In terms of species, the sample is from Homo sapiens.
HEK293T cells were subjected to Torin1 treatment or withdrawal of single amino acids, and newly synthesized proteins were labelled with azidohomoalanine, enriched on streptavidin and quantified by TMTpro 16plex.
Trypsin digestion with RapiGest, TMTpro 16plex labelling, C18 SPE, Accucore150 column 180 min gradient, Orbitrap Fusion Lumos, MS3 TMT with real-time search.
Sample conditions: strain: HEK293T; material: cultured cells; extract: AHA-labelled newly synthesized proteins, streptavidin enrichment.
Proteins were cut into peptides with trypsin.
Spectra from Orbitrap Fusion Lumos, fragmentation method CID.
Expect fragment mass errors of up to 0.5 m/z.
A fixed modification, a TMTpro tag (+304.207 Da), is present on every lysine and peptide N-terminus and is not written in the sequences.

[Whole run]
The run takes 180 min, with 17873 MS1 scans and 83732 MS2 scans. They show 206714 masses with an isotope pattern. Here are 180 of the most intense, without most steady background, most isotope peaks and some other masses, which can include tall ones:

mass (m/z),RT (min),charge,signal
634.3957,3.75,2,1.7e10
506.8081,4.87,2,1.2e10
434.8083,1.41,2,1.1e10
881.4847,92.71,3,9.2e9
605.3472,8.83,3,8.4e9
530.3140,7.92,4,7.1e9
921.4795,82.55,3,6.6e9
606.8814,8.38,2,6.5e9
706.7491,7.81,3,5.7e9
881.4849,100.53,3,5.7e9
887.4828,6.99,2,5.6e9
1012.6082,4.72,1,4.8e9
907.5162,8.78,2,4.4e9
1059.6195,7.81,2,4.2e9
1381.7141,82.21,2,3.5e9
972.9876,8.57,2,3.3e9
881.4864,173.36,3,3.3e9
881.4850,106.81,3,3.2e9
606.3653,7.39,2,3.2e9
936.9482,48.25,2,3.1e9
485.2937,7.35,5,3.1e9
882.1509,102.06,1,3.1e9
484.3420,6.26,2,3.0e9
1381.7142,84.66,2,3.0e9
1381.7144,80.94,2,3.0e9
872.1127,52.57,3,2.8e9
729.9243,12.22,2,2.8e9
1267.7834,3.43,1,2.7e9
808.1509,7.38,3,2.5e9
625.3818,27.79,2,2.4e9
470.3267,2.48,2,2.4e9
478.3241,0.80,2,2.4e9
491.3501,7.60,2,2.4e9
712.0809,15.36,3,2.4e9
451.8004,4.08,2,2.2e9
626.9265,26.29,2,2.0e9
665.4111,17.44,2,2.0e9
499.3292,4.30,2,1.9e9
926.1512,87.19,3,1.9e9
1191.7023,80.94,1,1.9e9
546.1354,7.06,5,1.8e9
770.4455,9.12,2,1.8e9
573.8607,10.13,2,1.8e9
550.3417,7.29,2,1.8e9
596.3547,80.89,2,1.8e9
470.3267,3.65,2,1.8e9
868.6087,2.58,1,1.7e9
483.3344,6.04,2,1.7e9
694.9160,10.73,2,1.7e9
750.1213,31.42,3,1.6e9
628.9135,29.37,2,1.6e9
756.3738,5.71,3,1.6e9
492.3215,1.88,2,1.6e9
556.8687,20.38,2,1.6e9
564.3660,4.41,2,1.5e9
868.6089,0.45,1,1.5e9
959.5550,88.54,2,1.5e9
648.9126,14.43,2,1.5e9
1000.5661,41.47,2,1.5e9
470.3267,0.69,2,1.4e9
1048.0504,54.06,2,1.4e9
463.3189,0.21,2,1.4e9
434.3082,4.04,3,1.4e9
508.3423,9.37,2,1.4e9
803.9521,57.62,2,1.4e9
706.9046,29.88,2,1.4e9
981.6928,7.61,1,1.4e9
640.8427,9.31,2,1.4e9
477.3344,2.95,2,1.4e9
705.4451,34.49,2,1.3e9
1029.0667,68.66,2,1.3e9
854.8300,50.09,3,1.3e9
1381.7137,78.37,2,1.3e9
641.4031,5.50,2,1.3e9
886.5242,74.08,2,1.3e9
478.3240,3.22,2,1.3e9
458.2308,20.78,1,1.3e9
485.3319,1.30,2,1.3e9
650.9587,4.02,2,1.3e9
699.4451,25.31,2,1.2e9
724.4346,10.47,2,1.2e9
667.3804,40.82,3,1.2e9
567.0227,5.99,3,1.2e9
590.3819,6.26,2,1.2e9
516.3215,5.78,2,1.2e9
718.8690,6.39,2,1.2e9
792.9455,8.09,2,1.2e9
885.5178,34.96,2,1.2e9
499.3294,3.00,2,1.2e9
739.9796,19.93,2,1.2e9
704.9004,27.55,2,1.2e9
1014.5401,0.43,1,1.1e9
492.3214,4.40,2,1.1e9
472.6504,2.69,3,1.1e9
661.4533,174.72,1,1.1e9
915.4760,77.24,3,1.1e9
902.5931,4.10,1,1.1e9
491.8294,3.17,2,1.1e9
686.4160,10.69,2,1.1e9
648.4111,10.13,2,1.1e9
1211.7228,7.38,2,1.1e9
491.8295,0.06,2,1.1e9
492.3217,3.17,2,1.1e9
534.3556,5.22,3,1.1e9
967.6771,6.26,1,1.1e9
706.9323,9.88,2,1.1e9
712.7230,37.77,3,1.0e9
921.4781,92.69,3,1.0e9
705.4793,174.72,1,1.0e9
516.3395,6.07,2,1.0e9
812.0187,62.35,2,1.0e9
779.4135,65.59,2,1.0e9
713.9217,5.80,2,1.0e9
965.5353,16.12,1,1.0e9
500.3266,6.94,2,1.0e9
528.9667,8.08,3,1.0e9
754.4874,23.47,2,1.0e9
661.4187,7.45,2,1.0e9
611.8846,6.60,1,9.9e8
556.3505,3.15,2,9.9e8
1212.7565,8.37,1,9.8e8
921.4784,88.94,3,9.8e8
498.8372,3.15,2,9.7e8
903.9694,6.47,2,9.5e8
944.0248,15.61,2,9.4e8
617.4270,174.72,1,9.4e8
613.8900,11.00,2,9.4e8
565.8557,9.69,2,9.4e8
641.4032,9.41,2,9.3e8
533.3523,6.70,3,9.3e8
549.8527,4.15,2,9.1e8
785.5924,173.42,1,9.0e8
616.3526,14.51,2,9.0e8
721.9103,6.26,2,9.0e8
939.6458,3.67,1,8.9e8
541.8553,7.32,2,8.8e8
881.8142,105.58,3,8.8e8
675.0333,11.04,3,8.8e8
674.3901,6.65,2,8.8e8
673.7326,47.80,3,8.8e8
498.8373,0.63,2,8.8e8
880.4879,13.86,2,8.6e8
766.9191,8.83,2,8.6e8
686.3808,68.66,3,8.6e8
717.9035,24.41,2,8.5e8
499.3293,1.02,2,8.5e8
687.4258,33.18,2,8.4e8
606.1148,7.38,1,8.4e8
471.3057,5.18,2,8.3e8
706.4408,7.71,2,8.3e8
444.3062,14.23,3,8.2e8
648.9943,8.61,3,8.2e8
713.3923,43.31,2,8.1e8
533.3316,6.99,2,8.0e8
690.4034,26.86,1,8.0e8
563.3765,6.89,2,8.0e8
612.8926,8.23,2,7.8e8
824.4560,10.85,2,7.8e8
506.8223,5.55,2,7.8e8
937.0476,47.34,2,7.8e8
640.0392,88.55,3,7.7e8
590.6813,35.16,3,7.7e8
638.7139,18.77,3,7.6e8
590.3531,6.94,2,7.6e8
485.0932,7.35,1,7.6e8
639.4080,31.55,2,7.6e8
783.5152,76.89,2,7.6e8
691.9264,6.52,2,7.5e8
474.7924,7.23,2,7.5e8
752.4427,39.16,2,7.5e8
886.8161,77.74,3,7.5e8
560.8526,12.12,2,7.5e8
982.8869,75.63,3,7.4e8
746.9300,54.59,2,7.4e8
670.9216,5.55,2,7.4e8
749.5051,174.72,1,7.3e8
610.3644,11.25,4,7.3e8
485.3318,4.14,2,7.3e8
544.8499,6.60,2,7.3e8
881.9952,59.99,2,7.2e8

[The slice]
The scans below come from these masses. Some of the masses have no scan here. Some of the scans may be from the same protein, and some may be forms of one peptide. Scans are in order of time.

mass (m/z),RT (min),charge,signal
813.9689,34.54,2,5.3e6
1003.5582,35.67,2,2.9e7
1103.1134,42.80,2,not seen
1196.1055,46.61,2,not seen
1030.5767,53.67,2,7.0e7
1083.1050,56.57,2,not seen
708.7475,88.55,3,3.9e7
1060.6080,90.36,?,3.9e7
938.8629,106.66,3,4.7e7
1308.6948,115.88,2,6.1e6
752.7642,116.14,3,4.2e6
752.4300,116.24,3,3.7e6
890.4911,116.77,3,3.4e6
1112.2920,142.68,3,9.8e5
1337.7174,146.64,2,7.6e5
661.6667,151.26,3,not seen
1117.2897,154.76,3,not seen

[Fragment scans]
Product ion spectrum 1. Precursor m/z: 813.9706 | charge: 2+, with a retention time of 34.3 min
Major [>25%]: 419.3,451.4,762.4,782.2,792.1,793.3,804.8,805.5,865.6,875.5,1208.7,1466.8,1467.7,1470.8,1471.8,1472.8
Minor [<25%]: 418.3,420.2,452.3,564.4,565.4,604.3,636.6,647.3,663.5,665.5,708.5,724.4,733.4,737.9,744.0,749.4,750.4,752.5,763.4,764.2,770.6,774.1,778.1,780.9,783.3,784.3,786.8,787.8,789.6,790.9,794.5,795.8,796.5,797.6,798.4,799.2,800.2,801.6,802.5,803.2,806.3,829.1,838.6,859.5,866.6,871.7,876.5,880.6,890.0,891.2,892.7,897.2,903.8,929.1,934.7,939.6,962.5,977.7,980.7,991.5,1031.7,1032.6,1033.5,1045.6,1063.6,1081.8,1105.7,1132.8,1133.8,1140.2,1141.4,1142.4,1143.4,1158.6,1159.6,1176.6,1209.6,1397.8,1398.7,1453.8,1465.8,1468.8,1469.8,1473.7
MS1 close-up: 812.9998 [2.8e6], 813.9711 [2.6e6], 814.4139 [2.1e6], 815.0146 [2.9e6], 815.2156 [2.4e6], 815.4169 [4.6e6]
Best hit: NPMDLSTIK (very high, 99%)
Source protein: Transcription intermediary factor 1-alpha (TRIM24, O15164) (or a close relative)
Explained peaks:
- 419.3: b1
- 420.2: b1 iso1
- 451.4: y1
- 452.3: y1 iso1
- 564.4: y2
- 565.4: y2 iso1
- 647.3: b3
- 665.5: y3
- 752.5: y4
- 762.4: b4
- 763.4: b4 iso1
- 804.8: precursor-H2O²⁺
- 865.6: y5
- 866.6: y5 iso1
- 875.5: b5
- 876.5: b5 iso1
- 962.5: b6
- 980.7: y6
- 1045.6: b7-H2O
- 1063.6: b7
- 1158.6: b8-H2O
- 1176.6: b8
- 1208.7: y8
- 1209.6: y8 iso1

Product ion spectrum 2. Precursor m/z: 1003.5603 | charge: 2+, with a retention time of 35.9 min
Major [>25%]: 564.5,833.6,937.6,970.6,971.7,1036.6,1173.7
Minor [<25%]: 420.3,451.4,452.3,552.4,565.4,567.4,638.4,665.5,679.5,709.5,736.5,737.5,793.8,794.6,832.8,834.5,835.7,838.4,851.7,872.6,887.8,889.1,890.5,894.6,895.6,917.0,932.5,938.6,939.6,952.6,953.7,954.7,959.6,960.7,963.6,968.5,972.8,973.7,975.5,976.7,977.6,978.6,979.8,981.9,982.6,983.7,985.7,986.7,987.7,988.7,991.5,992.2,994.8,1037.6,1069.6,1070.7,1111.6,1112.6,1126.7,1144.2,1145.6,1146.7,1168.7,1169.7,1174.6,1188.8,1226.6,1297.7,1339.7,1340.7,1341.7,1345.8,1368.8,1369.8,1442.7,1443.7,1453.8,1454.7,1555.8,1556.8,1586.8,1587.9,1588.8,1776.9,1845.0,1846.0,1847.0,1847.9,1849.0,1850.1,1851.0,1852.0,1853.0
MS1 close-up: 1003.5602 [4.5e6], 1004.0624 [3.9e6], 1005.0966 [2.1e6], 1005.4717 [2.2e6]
Best hit: DFAAEVVHPGDLK (very high, 99%)
Source protein: Tyrosine--tRNA ligase, cytoplasmic (YARS1, P54577)
Explained peaks:
- 420.3: b1
- 451.4: y1
- 452.3: y1 iso1
- 564.5: y2
- 565.4: y2 iso1
- 567.4: b2
- 638.4: b3
- 679.5: y3
- 709.5: b4
- 736.5: y4
- 737.5: y4 iso1
- 833.6: y5
- 834.5: y5 iso1
- 838.4: b5
- 937.6: b6
- 938.6: b6 iso1
- 952.6: y6-H2O
- 970.6: y6
- 994.8: precursor-H2O²⁺
- 1036.6: b7
- 1037.6: b7 iso1
- 1069.6: y7
- 1070.7: y7 iso1
- 1168.7: y8
- 1169.7: y8 iso1
- 1173.7: b8
- 1174.6: b8 iso1
- 1297.7: y9
- 1368.8: y10
- 1369.8: y10 iso1
- 1442.7: b11
- 1443.7: b11 iso1
- 1555.8: b12
- 1556.8: b12 iso1
- 1586.8: y12
- 1587.9: y12 iso1

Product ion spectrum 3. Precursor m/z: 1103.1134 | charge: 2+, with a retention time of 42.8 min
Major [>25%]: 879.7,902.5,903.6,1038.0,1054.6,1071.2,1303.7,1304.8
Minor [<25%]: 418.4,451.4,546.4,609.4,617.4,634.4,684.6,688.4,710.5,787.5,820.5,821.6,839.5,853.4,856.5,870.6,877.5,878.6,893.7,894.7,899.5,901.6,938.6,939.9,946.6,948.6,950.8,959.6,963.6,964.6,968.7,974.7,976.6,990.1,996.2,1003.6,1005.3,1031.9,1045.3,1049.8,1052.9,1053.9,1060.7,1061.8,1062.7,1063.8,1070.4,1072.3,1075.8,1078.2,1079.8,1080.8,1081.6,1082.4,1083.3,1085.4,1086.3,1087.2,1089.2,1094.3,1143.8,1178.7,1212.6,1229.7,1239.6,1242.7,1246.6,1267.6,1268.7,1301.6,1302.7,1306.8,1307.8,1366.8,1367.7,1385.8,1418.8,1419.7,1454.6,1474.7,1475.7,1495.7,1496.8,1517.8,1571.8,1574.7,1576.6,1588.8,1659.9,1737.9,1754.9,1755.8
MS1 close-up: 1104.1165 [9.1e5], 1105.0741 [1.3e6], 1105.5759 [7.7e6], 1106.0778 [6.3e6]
Best hit: VHLMNPM(ox)VPGLTGSK (high, 85%)
Source protein: Tyrosine--tRNA ligase, cytoplasmic (YARS1, P54577)
Explained peaks:
- 451.4: y1
- 899.5: b5
- 901.6: y14²⁺
- 946.6: y7-NH3
- 963.6: y7
- 964.6: y7 iso1
- 968.7: a6
- 1062.7: y8
- 1094.3: precursor-H2O²⁺
- 1143.8: b7
- 1242.7: b8
- 1306.8: y10
- 1307.8: y10 iso1
- 1737.9: b14-NH3
- 1754.9: b14
- 1755.8: b14 iso1

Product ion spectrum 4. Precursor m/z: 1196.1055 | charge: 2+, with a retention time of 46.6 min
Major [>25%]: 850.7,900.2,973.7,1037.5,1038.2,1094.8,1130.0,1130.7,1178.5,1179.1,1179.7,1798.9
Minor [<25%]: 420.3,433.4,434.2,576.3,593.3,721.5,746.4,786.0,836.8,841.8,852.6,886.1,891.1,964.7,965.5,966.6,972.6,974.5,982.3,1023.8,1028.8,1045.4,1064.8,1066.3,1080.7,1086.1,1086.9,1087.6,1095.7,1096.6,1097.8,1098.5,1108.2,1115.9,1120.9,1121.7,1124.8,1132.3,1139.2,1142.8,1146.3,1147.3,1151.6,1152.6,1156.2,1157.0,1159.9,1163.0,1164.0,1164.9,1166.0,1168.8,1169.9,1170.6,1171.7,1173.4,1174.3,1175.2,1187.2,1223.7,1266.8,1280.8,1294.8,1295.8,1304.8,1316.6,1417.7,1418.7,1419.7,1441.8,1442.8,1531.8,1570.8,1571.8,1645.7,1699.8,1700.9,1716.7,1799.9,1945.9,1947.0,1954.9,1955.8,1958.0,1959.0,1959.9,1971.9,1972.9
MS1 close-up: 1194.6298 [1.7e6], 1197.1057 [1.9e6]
Best hit: DKNEQAFEEVFQNAN (very high, 99%)
Source protein: Replication protein A 70 kDa DNA-binding subunit (RPA1, P27694)
Explained peaks:
- 420.3: b1
- 576.3: y5-NH3
- 593.3: y5
- 721.5: b7²⁺
- 786.0: b8²⁺
- 850.7: b9²⁺
- 852.6: b2
- 900.2: b10²⁺
- 966.6: b3
- 973.7: b11²⁺
- 1037.5: b12²⁺
- 1094.8: b13²⁺
- 1095.7: b4
- 1096.6: b4 iso1
- 1130.0: b14²⁺
- 1187.2: precursor-H2O²⁺
- 1223.7: b5
- 1266.8: a6
- 1294.8: b6
- 1295.8: b6 iso1
- 1441.8: b7
- 1442.8: b7 iso1
- 1570.8: b8
- 1571.8: b8 iso1
- 1699.8: b9
- 1700.9: b9 iso1
- 1798.9: b10
- 1799.9: b10 iso1
- 1945.9: b11
- 1947.0: b11 iso1
- 1954.9: y14-NH3
- 1955.8: y14-NH3 iso1
- 1971.9: y14
- 1972.9: y14 iso1

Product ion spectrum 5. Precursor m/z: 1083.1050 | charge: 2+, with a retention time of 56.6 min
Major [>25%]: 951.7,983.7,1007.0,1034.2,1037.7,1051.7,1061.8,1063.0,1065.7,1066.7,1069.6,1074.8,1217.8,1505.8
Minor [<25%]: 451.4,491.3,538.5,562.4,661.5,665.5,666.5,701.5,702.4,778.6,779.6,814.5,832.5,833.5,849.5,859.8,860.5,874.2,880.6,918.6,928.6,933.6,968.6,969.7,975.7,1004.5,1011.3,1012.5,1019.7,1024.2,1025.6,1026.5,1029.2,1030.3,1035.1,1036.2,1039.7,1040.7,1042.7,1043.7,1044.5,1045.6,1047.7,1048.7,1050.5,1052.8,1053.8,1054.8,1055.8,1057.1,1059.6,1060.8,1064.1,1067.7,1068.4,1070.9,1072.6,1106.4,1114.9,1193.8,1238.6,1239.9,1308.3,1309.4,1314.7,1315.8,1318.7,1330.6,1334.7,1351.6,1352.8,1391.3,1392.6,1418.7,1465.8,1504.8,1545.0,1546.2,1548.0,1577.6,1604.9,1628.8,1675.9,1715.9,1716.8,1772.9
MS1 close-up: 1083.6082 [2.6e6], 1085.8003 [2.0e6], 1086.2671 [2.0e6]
Best hit: WAVSSGSSTALLYSK (high, 90%)
Source protein: Transcription intermediary factor 1-alpha (TRIM24, O15164)
Explained peaks:
- 451.4: y1
- 491.3: b1
- 538.5: y2
- 562.4: b2
- 661.5: b3
- 701.5: y3
- 814.5: y4
- 1066.7: b8
- 1067.7: b8 iso1
- 1238.6: b10
- 1330.6: y10
- 1351.6: b11
- 1504.8: y12

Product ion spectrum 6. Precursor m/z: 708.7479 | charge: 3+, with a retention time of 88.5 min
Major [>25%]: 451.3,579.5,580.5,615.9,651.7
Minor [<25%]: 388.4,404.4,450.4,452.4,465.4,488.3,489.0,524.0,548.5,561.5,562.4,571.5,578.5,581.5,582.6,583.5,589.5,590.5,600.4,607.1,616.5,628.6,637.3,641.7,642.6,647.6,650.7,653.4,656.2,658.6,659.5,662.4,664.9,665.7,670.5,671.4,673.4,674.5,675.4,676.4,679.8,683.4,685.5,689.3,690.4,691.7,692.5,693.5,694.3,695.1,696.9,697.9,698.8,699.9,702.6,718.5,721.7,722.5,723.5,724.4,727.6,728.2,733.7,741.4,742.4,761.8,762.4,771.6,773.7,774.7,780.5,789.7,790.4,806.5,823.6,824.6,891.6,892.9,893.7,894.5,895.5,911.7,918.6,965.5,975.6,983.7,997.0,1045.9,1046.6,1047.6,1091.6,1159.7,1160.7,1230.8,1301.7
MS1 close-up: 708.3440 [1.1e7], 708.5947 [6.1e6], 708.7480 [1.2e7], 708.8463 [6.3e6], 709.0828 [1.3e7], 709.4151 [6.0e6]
Best hit: VGQLSEGAIAAIMQK (very high, 99%)
Source protein: Replication protein A 70 kDa DNA-binding subunit (RPA1, P27694)
Explained peaks:
- 451.3: y1
- 452.4: y1 iso1
- 488.3: b7²⁺
- 524.0: b8²⁺
- 562.4: y2-NH3
- 579.5: y2
- 589.5: b3
- 615.9: b10²⁺
- 651.7: b11²⁺
- 693.5: y3-NH3
- 694.3: y3-NH3 iso1
- 702.6: b4
- 773.7: b13²⁺
- 823.6: y4
- 824.6: y4 iso1
- 894.5: y5
- 895.5: y5 iso1
- 1046.6: b8
- 1047.6: b8 iso1
- 1159.7: b9
- 1160.7: b9 iso1

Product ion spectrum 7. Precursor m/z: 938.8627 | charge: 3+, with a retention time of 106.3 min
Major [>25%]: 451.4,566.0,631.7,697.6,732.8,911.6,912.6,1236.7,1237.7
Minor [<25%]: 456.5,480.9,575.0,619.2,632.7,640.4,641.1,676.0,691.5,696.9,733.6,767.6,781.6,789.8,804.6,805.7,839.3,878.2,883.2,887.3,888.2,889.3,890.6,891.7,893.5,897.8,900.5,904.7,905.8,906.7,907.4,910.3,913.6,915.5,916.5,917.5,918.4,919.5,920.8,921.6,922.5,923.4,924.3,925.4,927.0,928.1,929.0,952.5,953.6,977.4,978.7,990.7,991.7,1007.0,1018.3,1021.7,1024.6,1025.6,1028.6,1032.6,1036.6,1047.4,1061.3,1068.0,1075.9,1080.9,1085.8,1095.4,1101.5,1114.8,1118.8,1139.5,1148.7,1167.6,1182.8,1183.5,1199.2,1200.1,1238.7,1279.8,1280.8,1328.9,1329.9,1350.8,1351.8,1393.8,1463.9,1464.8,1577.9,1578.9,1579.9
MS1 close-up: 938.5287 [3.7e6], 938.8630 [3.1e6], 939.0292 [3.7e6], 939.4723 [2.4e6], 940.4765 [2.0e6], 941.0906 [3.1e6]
Best hit: SLSVLSSSTIIAN(deam)PDIPEAYK (low, 40%); or SLSVLSSSTIIANPDIPEAYK selected as M+1 (very low, 30%)
The 1 Da shift has two readings: isotope or deamidation.
Source protein: Replication protein A 70 kDa DNA-binding subunit (RPA1, P27694), if the peptide is right
Explained peaks, taking the likeliest candidate:
- 451.4: y1
- 456.5: y5²⁺
- 631.7: b10-H2O²⁺
- 640.4: b10²⁺
- 691.5: b4
- 696.9: b11²⁺
- 732.8: b12²⁺
- 804.6: b5
- 805.7: b5 iso1
- 911.6: y5
- 952.5: b16²⁺
- 978.7: b7
- 1024.6: y6
- 1139.5: y7
- 1148.7: b9-H2O
- 1182.8: b20²⁺
- 1236.7: y8
- 1237.7: y8 iso1
- 1279.8: b10
- 1351.8: y9
- 1463.9: b12
- 1464.8: b12 iso1
- 1578.9: b13
- 1579.9: b13 iso1

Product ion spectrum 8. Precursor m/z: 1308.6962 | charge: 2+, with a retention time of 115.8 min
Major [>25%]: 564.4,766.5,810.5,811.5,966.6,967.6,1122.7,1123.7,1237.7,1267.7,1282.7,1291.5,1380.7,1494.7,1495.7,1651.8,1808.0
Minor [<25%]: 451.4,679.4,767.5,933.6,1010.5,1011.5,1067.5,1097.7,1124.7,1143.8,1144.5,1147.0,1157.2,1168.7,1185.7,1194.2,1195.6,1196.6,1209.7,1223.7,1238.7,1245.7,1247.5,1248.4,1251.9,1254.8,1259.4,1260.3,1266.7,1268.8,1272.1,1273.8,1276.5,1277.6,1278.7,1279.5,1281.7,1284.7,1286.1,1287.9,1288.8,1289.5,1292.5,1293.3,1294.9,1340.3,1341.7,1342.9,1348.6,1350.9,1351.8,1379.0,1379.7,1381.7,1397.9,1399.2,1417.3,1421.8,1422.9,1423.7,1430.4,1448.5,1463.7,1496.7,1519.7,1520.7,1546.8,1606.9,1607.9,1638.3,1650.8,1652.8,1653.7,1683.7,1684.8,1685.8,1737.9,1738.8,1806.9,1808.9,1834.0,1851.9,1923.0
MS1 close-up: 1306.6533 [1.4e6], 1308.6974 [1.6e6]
Best hit: GWFDAEGQALDGVSISDLK (very high, 99%)
Source protein: Replication protein A 70 kDa DNA-binding subunit (RPA1, P27694)
Explained peaks:
- 451.4: y1
- 564.4: y2
- 679.4: y3
- 766.5: y4
- 767.5: y4 iso1
- 810.5: b4
- 811.5: b4 iso1
- 966.6: y6
- 1010.5: b6
- 1067.5: b7
- 1122.7: y8
- 1123.7: y8 iso1
- 1195.6: b8
- 1237.7: y9
- 1238.7: y9 iso1
- 1266.7: b9
- 1350.9: y10
- 1351.8: y10 iso1
- 1379.7: b10
- 1421.8: y11
- 1494.7: b11
- 1606.9: y13
- 1650.8: b13
- 1737.9: b14
- 1738.8: b14 iso1
- 1806.9: y15
- 1834.0: b15-NH3

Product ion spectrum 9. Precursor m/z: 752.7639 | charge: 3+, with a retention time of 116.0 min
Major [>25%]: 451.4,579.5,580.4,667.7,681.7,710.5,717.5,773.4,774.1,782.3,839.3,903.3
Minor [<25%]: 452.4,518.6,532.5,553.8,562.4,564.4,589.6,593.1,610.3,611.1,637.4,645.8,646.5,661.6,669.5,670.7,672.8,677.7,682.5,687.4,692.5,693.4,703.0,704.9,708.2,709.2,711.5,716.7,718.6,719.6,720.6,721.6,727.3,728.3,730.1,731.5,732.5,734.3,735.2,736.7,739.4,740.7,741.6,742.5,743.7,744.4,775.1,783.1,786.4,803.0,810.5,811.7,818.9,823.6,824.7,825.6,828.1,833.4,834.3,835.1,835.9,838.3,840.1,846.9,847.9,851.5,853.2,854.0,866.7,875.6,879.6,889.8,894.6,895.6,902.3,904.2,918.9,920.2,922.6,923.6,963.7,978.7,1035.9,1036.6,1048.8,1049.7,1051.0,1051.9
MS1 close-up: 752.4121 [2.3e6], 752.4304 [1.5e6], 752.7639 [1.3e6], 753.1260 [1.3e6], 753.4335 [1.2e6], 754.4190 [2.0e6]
Best hit: MVGQLSEGAIAAIMQK selected as M+1 (very high, 99%)
Source protein: Replication protein A 70 kDa DNA-binding subunit (RPA1, P27694)
Explained peaks:
- 451.4: y1
- 452.4: y1 iso1
- 553.8: b8²⁺
- 564.4: a3
- 579.5: y2
- 589.6: b9²⁺
- 681.7: b11²⁺
- 692.5: y3-H2O or a4
- 710.5: y3
- 711.5: y3 iso1
- 773.4: b13²⁺
- 823.6: y4
- 824.7: y4 iso1
- 839.3: b14²⁺
- 894.6: y5
- 895.6: y5 iso1
- 903.3: b15²⁺
- 1049.7: b7

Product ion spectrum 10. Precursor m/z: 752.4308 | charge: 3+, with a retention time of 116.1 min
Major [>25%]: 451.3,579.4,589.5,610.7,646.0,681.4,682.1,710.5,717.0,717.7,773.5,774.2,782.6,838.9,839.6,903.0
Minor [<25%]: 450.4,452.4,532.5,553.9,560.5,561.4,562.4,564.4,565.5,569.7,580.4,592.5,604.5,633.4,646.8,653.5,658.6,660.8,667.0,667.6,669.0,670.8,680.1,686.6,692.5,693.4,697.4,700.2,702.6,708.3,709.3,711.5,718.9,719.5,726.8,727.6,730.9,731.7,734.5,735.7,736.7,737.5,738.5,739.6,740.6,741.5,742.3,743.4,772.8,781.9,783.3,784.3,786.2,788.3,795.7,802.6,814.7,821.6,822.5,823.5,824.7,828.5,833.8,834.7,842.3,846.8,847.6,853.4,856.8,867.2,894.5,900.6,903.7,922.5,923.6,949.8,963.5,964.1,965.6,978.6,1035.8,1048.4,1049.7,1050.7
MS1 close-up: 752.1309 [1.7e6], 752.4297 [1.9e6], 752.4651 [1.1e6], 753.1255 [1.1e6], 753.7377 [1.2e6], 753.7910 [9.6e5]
Against scan 6, the neutral mass is about 131.05 Da heavier. Shared peaks include that scan's y1, y2, y4 and y5. Moved by the same mass, divided by the ion's charge: scan 6's b7²⁺ to 553.9 (b8²⁺ here), b8²⁺ to 589.5 (b9²⁺ here), b10²⁺ to 681.4 (b11²⁺ here), b11²⁺ to 717.0 (b12²⁺ here), b13²⁺ to 838.9 (b14²⁺ here).
Best hit: MVGQLSEGAIAAIMQK (very high, 99%)
Source protein: Replication protein A 70 kDa DNA-binding subunit (RPA1, P27694)
Explained peaks:
- 451.3: y1
- 452.4: y1 iso1
- 553.9: b8²⁺
- 561.4: y2-H2O
- 562.4: y2-NH3
- 564.4: a3
- 579.4: y2
- 580.4: y2 iso1
- 589.5: b9²⁺
- 646.0: b10²⁺
- 681.4: b11²⁺
- 692.5: y3-H2O or a4
- 710.5: y3
- 711.5: y3 iso1
- 717.0: b12²⁺
- 773.5: b13²⁺
- 823.5: y4
- 824.7: y4 iso1
- 838.9: b14²⁺
- 894.5: y5
- 903.0: b15²⁺
- 965.6: y6
- 1049.7: b7
- 1050.7: b7 iso1

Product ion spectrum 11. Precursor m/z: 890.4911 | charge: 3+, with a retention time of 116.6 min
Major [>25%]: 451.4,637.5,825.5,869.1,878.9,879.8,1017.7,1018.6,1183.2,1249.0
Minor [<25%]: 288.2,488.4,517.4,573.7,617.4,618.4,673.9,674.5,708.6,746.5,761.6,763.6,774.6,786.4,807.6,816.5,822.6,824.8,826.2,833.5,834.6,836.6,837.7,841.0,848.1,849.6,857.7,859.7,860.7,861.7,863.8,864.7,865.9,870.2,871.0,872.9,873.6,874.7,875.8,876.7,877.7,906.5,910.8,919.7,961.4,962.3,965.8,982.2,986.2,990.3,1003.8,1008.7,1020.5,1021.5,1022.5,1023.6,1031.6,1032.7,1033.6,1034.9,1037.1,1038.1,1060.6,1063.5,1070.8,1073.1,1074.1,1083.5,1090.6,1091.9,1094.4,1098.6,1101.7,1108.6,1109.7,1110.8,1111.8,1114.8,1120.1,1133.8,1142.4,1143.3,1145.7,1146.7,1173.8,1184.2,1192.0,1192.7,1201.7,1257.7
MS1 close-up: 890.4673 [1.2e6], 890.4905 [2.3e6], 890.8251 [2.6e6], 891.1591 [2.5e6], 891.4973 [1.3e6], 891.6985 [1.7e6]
Best hit: SILTSLLLNSSQSSTSEETVLR (high, 90%)
Source protein: Transcription intermediary factor 1-alpha (TRIM24, O15164)
Explained peaks:
- 288.2: y2
- 488.4: y4
- 617.4: y5
- 618.4: b3
- 746.5: y6
- 833.5: y7
- 1021.5: y9
- 1032.7: b7
- 1033.6: b7 iso1
- 1091.9: b18²⁺
- 1108.6: y10
- 1145.7: b8
- 1146.7: b8 iso1

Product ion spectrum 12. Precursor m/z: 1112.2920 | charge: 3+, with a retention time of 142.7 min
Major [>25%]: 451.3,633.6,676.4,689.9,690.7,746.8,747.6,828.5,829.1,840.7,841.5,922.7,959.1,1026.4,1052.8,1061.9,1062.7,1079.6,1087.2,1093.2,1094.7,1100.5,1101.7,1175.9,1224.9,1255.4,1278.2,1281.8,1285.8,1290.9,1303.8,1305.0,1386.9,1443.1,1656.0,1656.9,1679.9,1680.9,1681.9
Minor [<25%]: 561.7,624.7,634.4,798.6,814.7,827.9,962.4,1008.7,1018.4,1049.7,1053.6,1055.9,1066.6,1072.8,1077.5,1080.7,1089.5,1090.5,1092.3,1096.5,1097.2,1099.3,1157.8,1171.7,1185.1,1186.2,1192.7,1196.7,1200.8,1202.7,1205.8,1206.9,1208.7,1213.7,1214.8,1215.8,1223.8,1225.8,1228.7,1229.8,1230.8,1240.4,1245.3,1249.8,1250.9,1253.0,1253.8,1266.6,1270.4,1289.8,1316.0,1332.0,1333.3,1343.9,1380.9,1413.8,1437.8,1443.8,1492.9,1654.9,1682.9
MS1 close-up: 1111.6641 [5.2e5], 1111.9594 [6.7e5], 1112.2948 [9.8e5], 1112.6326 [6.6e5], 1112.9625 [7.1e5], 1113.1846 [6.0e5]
Best hit: QVEHPLLSGLLYPGLQ(deam)ALDEEYLK (low, 45%); or Q(deam)VEHPLLSGLLYPGLQALDEEYLK (very low, 15%); or QVEHPLLSGLLYPGLQALDEEYLK selected as M+1 (very low, 5%)
Source protein: Tyrosine--tRNA ligase, cytoplasmic (YARS1, P54577), if the peptide is right
Explained peaks, taking the likeliest candidate:
- 451.3: y1
- 633.6: b9²⁺
- 689.9: b10²⁺
- 746.8: b11²⁺
- 798.6: b4
- 827.9: b12²⁺
- 840.7: y12²⁺
- 922.7: y13²⁺
- 1008.7: b6
- 1026.4: b16²⁺
- 1052.8: b17-H2O²⁺
- 1061.9: b17²⁺
- 1100.5: y6
- 1175.9: b19²⁺
- 1208.7: b8
- 1213.7: y7
- 1240.4: b20²⁺
- 1305.0: b21²⁺
- 1413.8: y9
- 1443.1: b23²⁺
- 1654.9: b12
- 1680.9: y12
- 1681.9: y12 iso1

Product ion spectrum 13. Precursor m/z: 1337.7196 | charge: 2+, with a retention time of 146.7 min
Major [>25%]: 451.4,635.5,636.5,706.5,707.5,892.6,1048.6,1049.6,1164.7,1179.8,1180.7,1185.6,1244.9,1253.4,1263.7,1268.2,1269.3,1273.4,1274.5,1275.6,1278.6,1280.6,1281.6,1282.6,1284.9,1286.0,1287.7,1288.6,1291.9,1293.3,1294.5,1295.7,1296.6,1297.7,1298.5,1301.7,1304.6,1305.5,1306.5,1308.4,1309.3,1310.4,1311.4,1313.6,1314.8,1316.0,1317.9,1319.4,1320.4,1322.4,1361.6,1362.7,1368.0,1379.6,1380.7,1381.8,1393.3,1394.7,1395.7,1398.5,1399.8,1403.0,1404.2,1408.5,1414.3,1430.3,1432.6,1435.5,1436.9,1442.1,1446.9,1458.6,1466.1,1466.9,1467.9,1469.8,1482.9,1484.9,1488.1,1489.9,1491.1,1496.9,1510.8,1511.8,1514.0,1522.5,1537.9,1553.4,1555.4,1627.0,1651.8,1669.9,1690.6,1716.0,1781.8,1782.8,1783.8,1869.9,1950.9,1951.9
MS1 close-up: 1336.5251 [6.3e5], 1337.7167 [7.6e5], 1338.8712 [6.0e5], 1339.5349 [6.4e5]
Best hit: DSWNAGIMTVMSALSVAPSK selected as M+1 (low, 60%); or DSWN(deam)AGIMTVMSALSVAPSK (very low, 20%)
The 1 Da shift has two readings: isotope or deamidation.
Source protein: MICOS complex subunit MIC13 (MICOS13, Q5XKP0)
Explained peaks, taking the likeliest candidate:
- 451.4: y1
- 635.5: y3
- 636.5: y3 iso1
- 706.5: y4
- 707.5: y4 iso1
- 892.6: y6
- 1048.6: b7
- 1280.6: b9
- 1294.5: y10
- 1379.6: b10
- 1510.8: b11
- 1651.8: b13-NH3
- 1781.8: b14

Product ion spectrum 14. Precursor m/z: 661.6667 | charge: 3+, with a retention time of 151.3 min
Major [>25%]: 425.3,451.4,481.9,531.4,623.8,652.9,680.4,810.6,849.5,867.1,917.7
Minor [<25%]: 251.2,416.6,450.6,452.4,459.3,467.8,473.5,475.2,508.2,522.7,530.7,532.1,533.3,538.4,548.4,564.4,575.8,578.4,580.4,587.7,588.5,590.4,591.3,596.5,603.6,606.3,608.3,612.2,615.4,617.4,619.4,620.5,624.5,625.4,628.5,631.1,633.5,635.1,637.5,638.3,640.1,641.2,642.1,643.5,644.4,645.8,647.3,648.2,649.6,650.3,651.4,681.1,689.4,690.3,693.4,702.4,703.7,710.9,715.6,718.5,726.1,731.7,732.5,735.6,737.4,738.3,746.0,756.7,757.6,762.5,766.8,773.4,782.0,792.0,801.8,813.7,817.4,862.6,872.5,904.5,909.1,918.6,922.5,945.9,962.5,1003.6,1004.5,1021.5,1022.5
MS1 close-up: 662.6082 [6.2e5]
Best hit: NNSNDIVNAIMELTM (high, 90%)
Source protein: Nascent polypeptide-associated complex subunit alpha (NACA, Q13765)
Explained peaks:
- 251.2: y2
- 481.9: b6²⁺
- 531.4: b7²⁺
- 588.5: b8²⁺
- 606.3: y5-H2O
- 623.8: b9²⁺
- 680.4: b10²⁺
- 737.4: y6
- 746.0: b11²⁺
- 810.6: b12²⁺
- 849.5: b5
- 867.1: b13²⁺
- 917.7: b14²⁺
- 922.5: y8
- 962.5: b6
- 1003.6: y9-H2O
- 1021.5: y9
- 1022.5: y9 iso1

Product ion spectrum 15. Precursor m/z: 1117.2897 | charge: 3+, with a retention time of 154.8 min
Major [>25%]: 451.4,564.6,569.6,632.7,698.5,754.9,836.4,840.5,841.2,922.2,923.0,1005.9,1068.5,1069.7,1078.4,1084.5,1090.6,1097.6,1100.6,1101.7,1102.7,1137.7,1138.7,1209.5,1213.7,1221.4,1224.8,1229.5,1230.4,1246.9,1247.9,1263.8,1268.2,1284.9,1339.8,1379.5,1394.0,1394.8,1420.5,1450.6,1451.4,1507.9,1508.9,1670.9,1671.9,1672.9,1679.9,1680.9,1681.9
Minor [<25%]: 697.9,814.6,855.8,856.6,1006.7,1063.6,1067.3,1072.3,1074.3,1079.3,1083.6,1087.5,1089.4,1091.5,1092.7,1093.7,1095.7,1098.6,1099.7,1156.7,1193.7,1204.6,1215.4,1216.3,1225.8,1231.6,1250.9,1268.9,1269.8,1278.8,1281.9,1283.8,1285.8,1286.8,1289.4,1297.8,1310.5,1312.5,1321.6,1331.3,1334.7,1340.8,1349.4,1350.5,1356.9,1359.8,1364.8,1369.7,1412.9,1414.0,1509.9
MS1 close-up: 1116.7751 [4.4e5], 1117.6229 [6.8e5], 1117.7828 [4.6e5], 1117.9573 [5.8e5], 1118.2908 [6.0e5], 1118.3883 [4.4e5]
Best hit: QVEH(ox)PLLSGLLYPGLQALDEEYLK (moderate, 70%)
Source protein: Tyrosine--tRNA ligase, cytoplasmic (YARS1, P54577), if the peptide is right
Explained peaks:
- 451.4: y1
- 569.6: b7²⁺
- 697.9: b10²⁺
- 836.4: b12²⁺
- 840.5: y12²⁺
- 856.6: y4
- 922.2: y13²⁺
- 1063.6: y16²⁺
- 1083.6: y6-NH3
- 1100.6: y6
- 1137.7: b7
- 1213.7: y7
- 1224.8: b8
- 1225.8: b8 iso1
- 1268.9: y20²⁺
- 1312.5: b21²⁺
- 1394.0: b22²⁺
- 1394.8: b10
- 1412.9: y9
- 1414.0: y9 iso1
- 1507.9: b11
- 1670.9: b12
- 1679.9: y12
- 1680.9: y12 iso1

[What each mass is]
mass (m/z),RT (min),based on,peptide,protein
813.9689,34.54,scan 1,NPMDLSTIK,TRIM24 (or a close relative)
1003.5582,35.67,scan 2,DFAAEVVHPGDLK,YARS1
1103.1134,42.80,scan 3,VHLMNPM(ox)VPGLTGSK,YARS1
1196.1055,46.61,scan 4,DKNEQAFEEVFQNAN,RPA1
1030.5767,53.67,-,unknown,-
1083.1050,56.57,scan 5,WAVSSGSSTALLYSK,TRIM24
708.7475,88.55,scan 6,VGQLSEGAIAAIMQK,RPA1
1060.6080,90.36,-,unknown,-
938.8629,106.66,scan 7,SLSVLSSSTIIAN(deam)PDIPEAYK (only a guess),"RPA1, if the peptide is right"
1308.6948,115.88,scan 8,GWFDAEGQALDGVSISDLK,RPA1
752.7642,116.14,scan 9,MVGQLSEGAIAAIMQK selected as M+1,RPA1
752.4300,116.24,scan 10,MVGQLSEGAIAAIMQK,RPA1
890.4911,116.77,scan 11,SILTSLLLNSSQSSTSEETVLR,TRIM24
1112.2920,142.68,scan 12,QVEHPLLSGLLYPGLQ(deam)ALDEEYLK (only a guess),"YARS1, if the peptide is right"
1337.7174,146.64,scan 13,DSWNAGIMTVMSALSVAPSK selected as M+1 (uncertain),MICOS13
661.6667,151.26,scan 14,NNSNDIVNAIMELTM,NACA
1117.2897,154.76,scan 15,QVEH(ox)PLLSGLLYPGLQALDEEYLK (uncertain),"YARS1, if the peptide is right"

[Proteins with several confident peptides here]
- Scans 1, 5 and 11: 3 peptides of Transcription intermediary factor 1-alpha (TRIM24, O15164). These scans cover residues 365-379, 758-779 and 941-949 of its 1050 residues. 1 of the peptides could also come from a close relative.
- Scans 2 and 3: 2 peptides of Tyrosine--tRNA ligase, cytoplasmic (YARS1, P54577). These scans cover residues 208-222 and 298-310 of its 528 residues. Scans 12 and 15 may belong here too.
- Scans 4, 6, 8, 9 and 10: 4 peptides of Replication protein A 70 kDa DNA-binding subunit (RPA1, P27694). These scans cover residues 1-16, 413-431 and 552-566 of its 616 residues. Scan 7 may belong here too.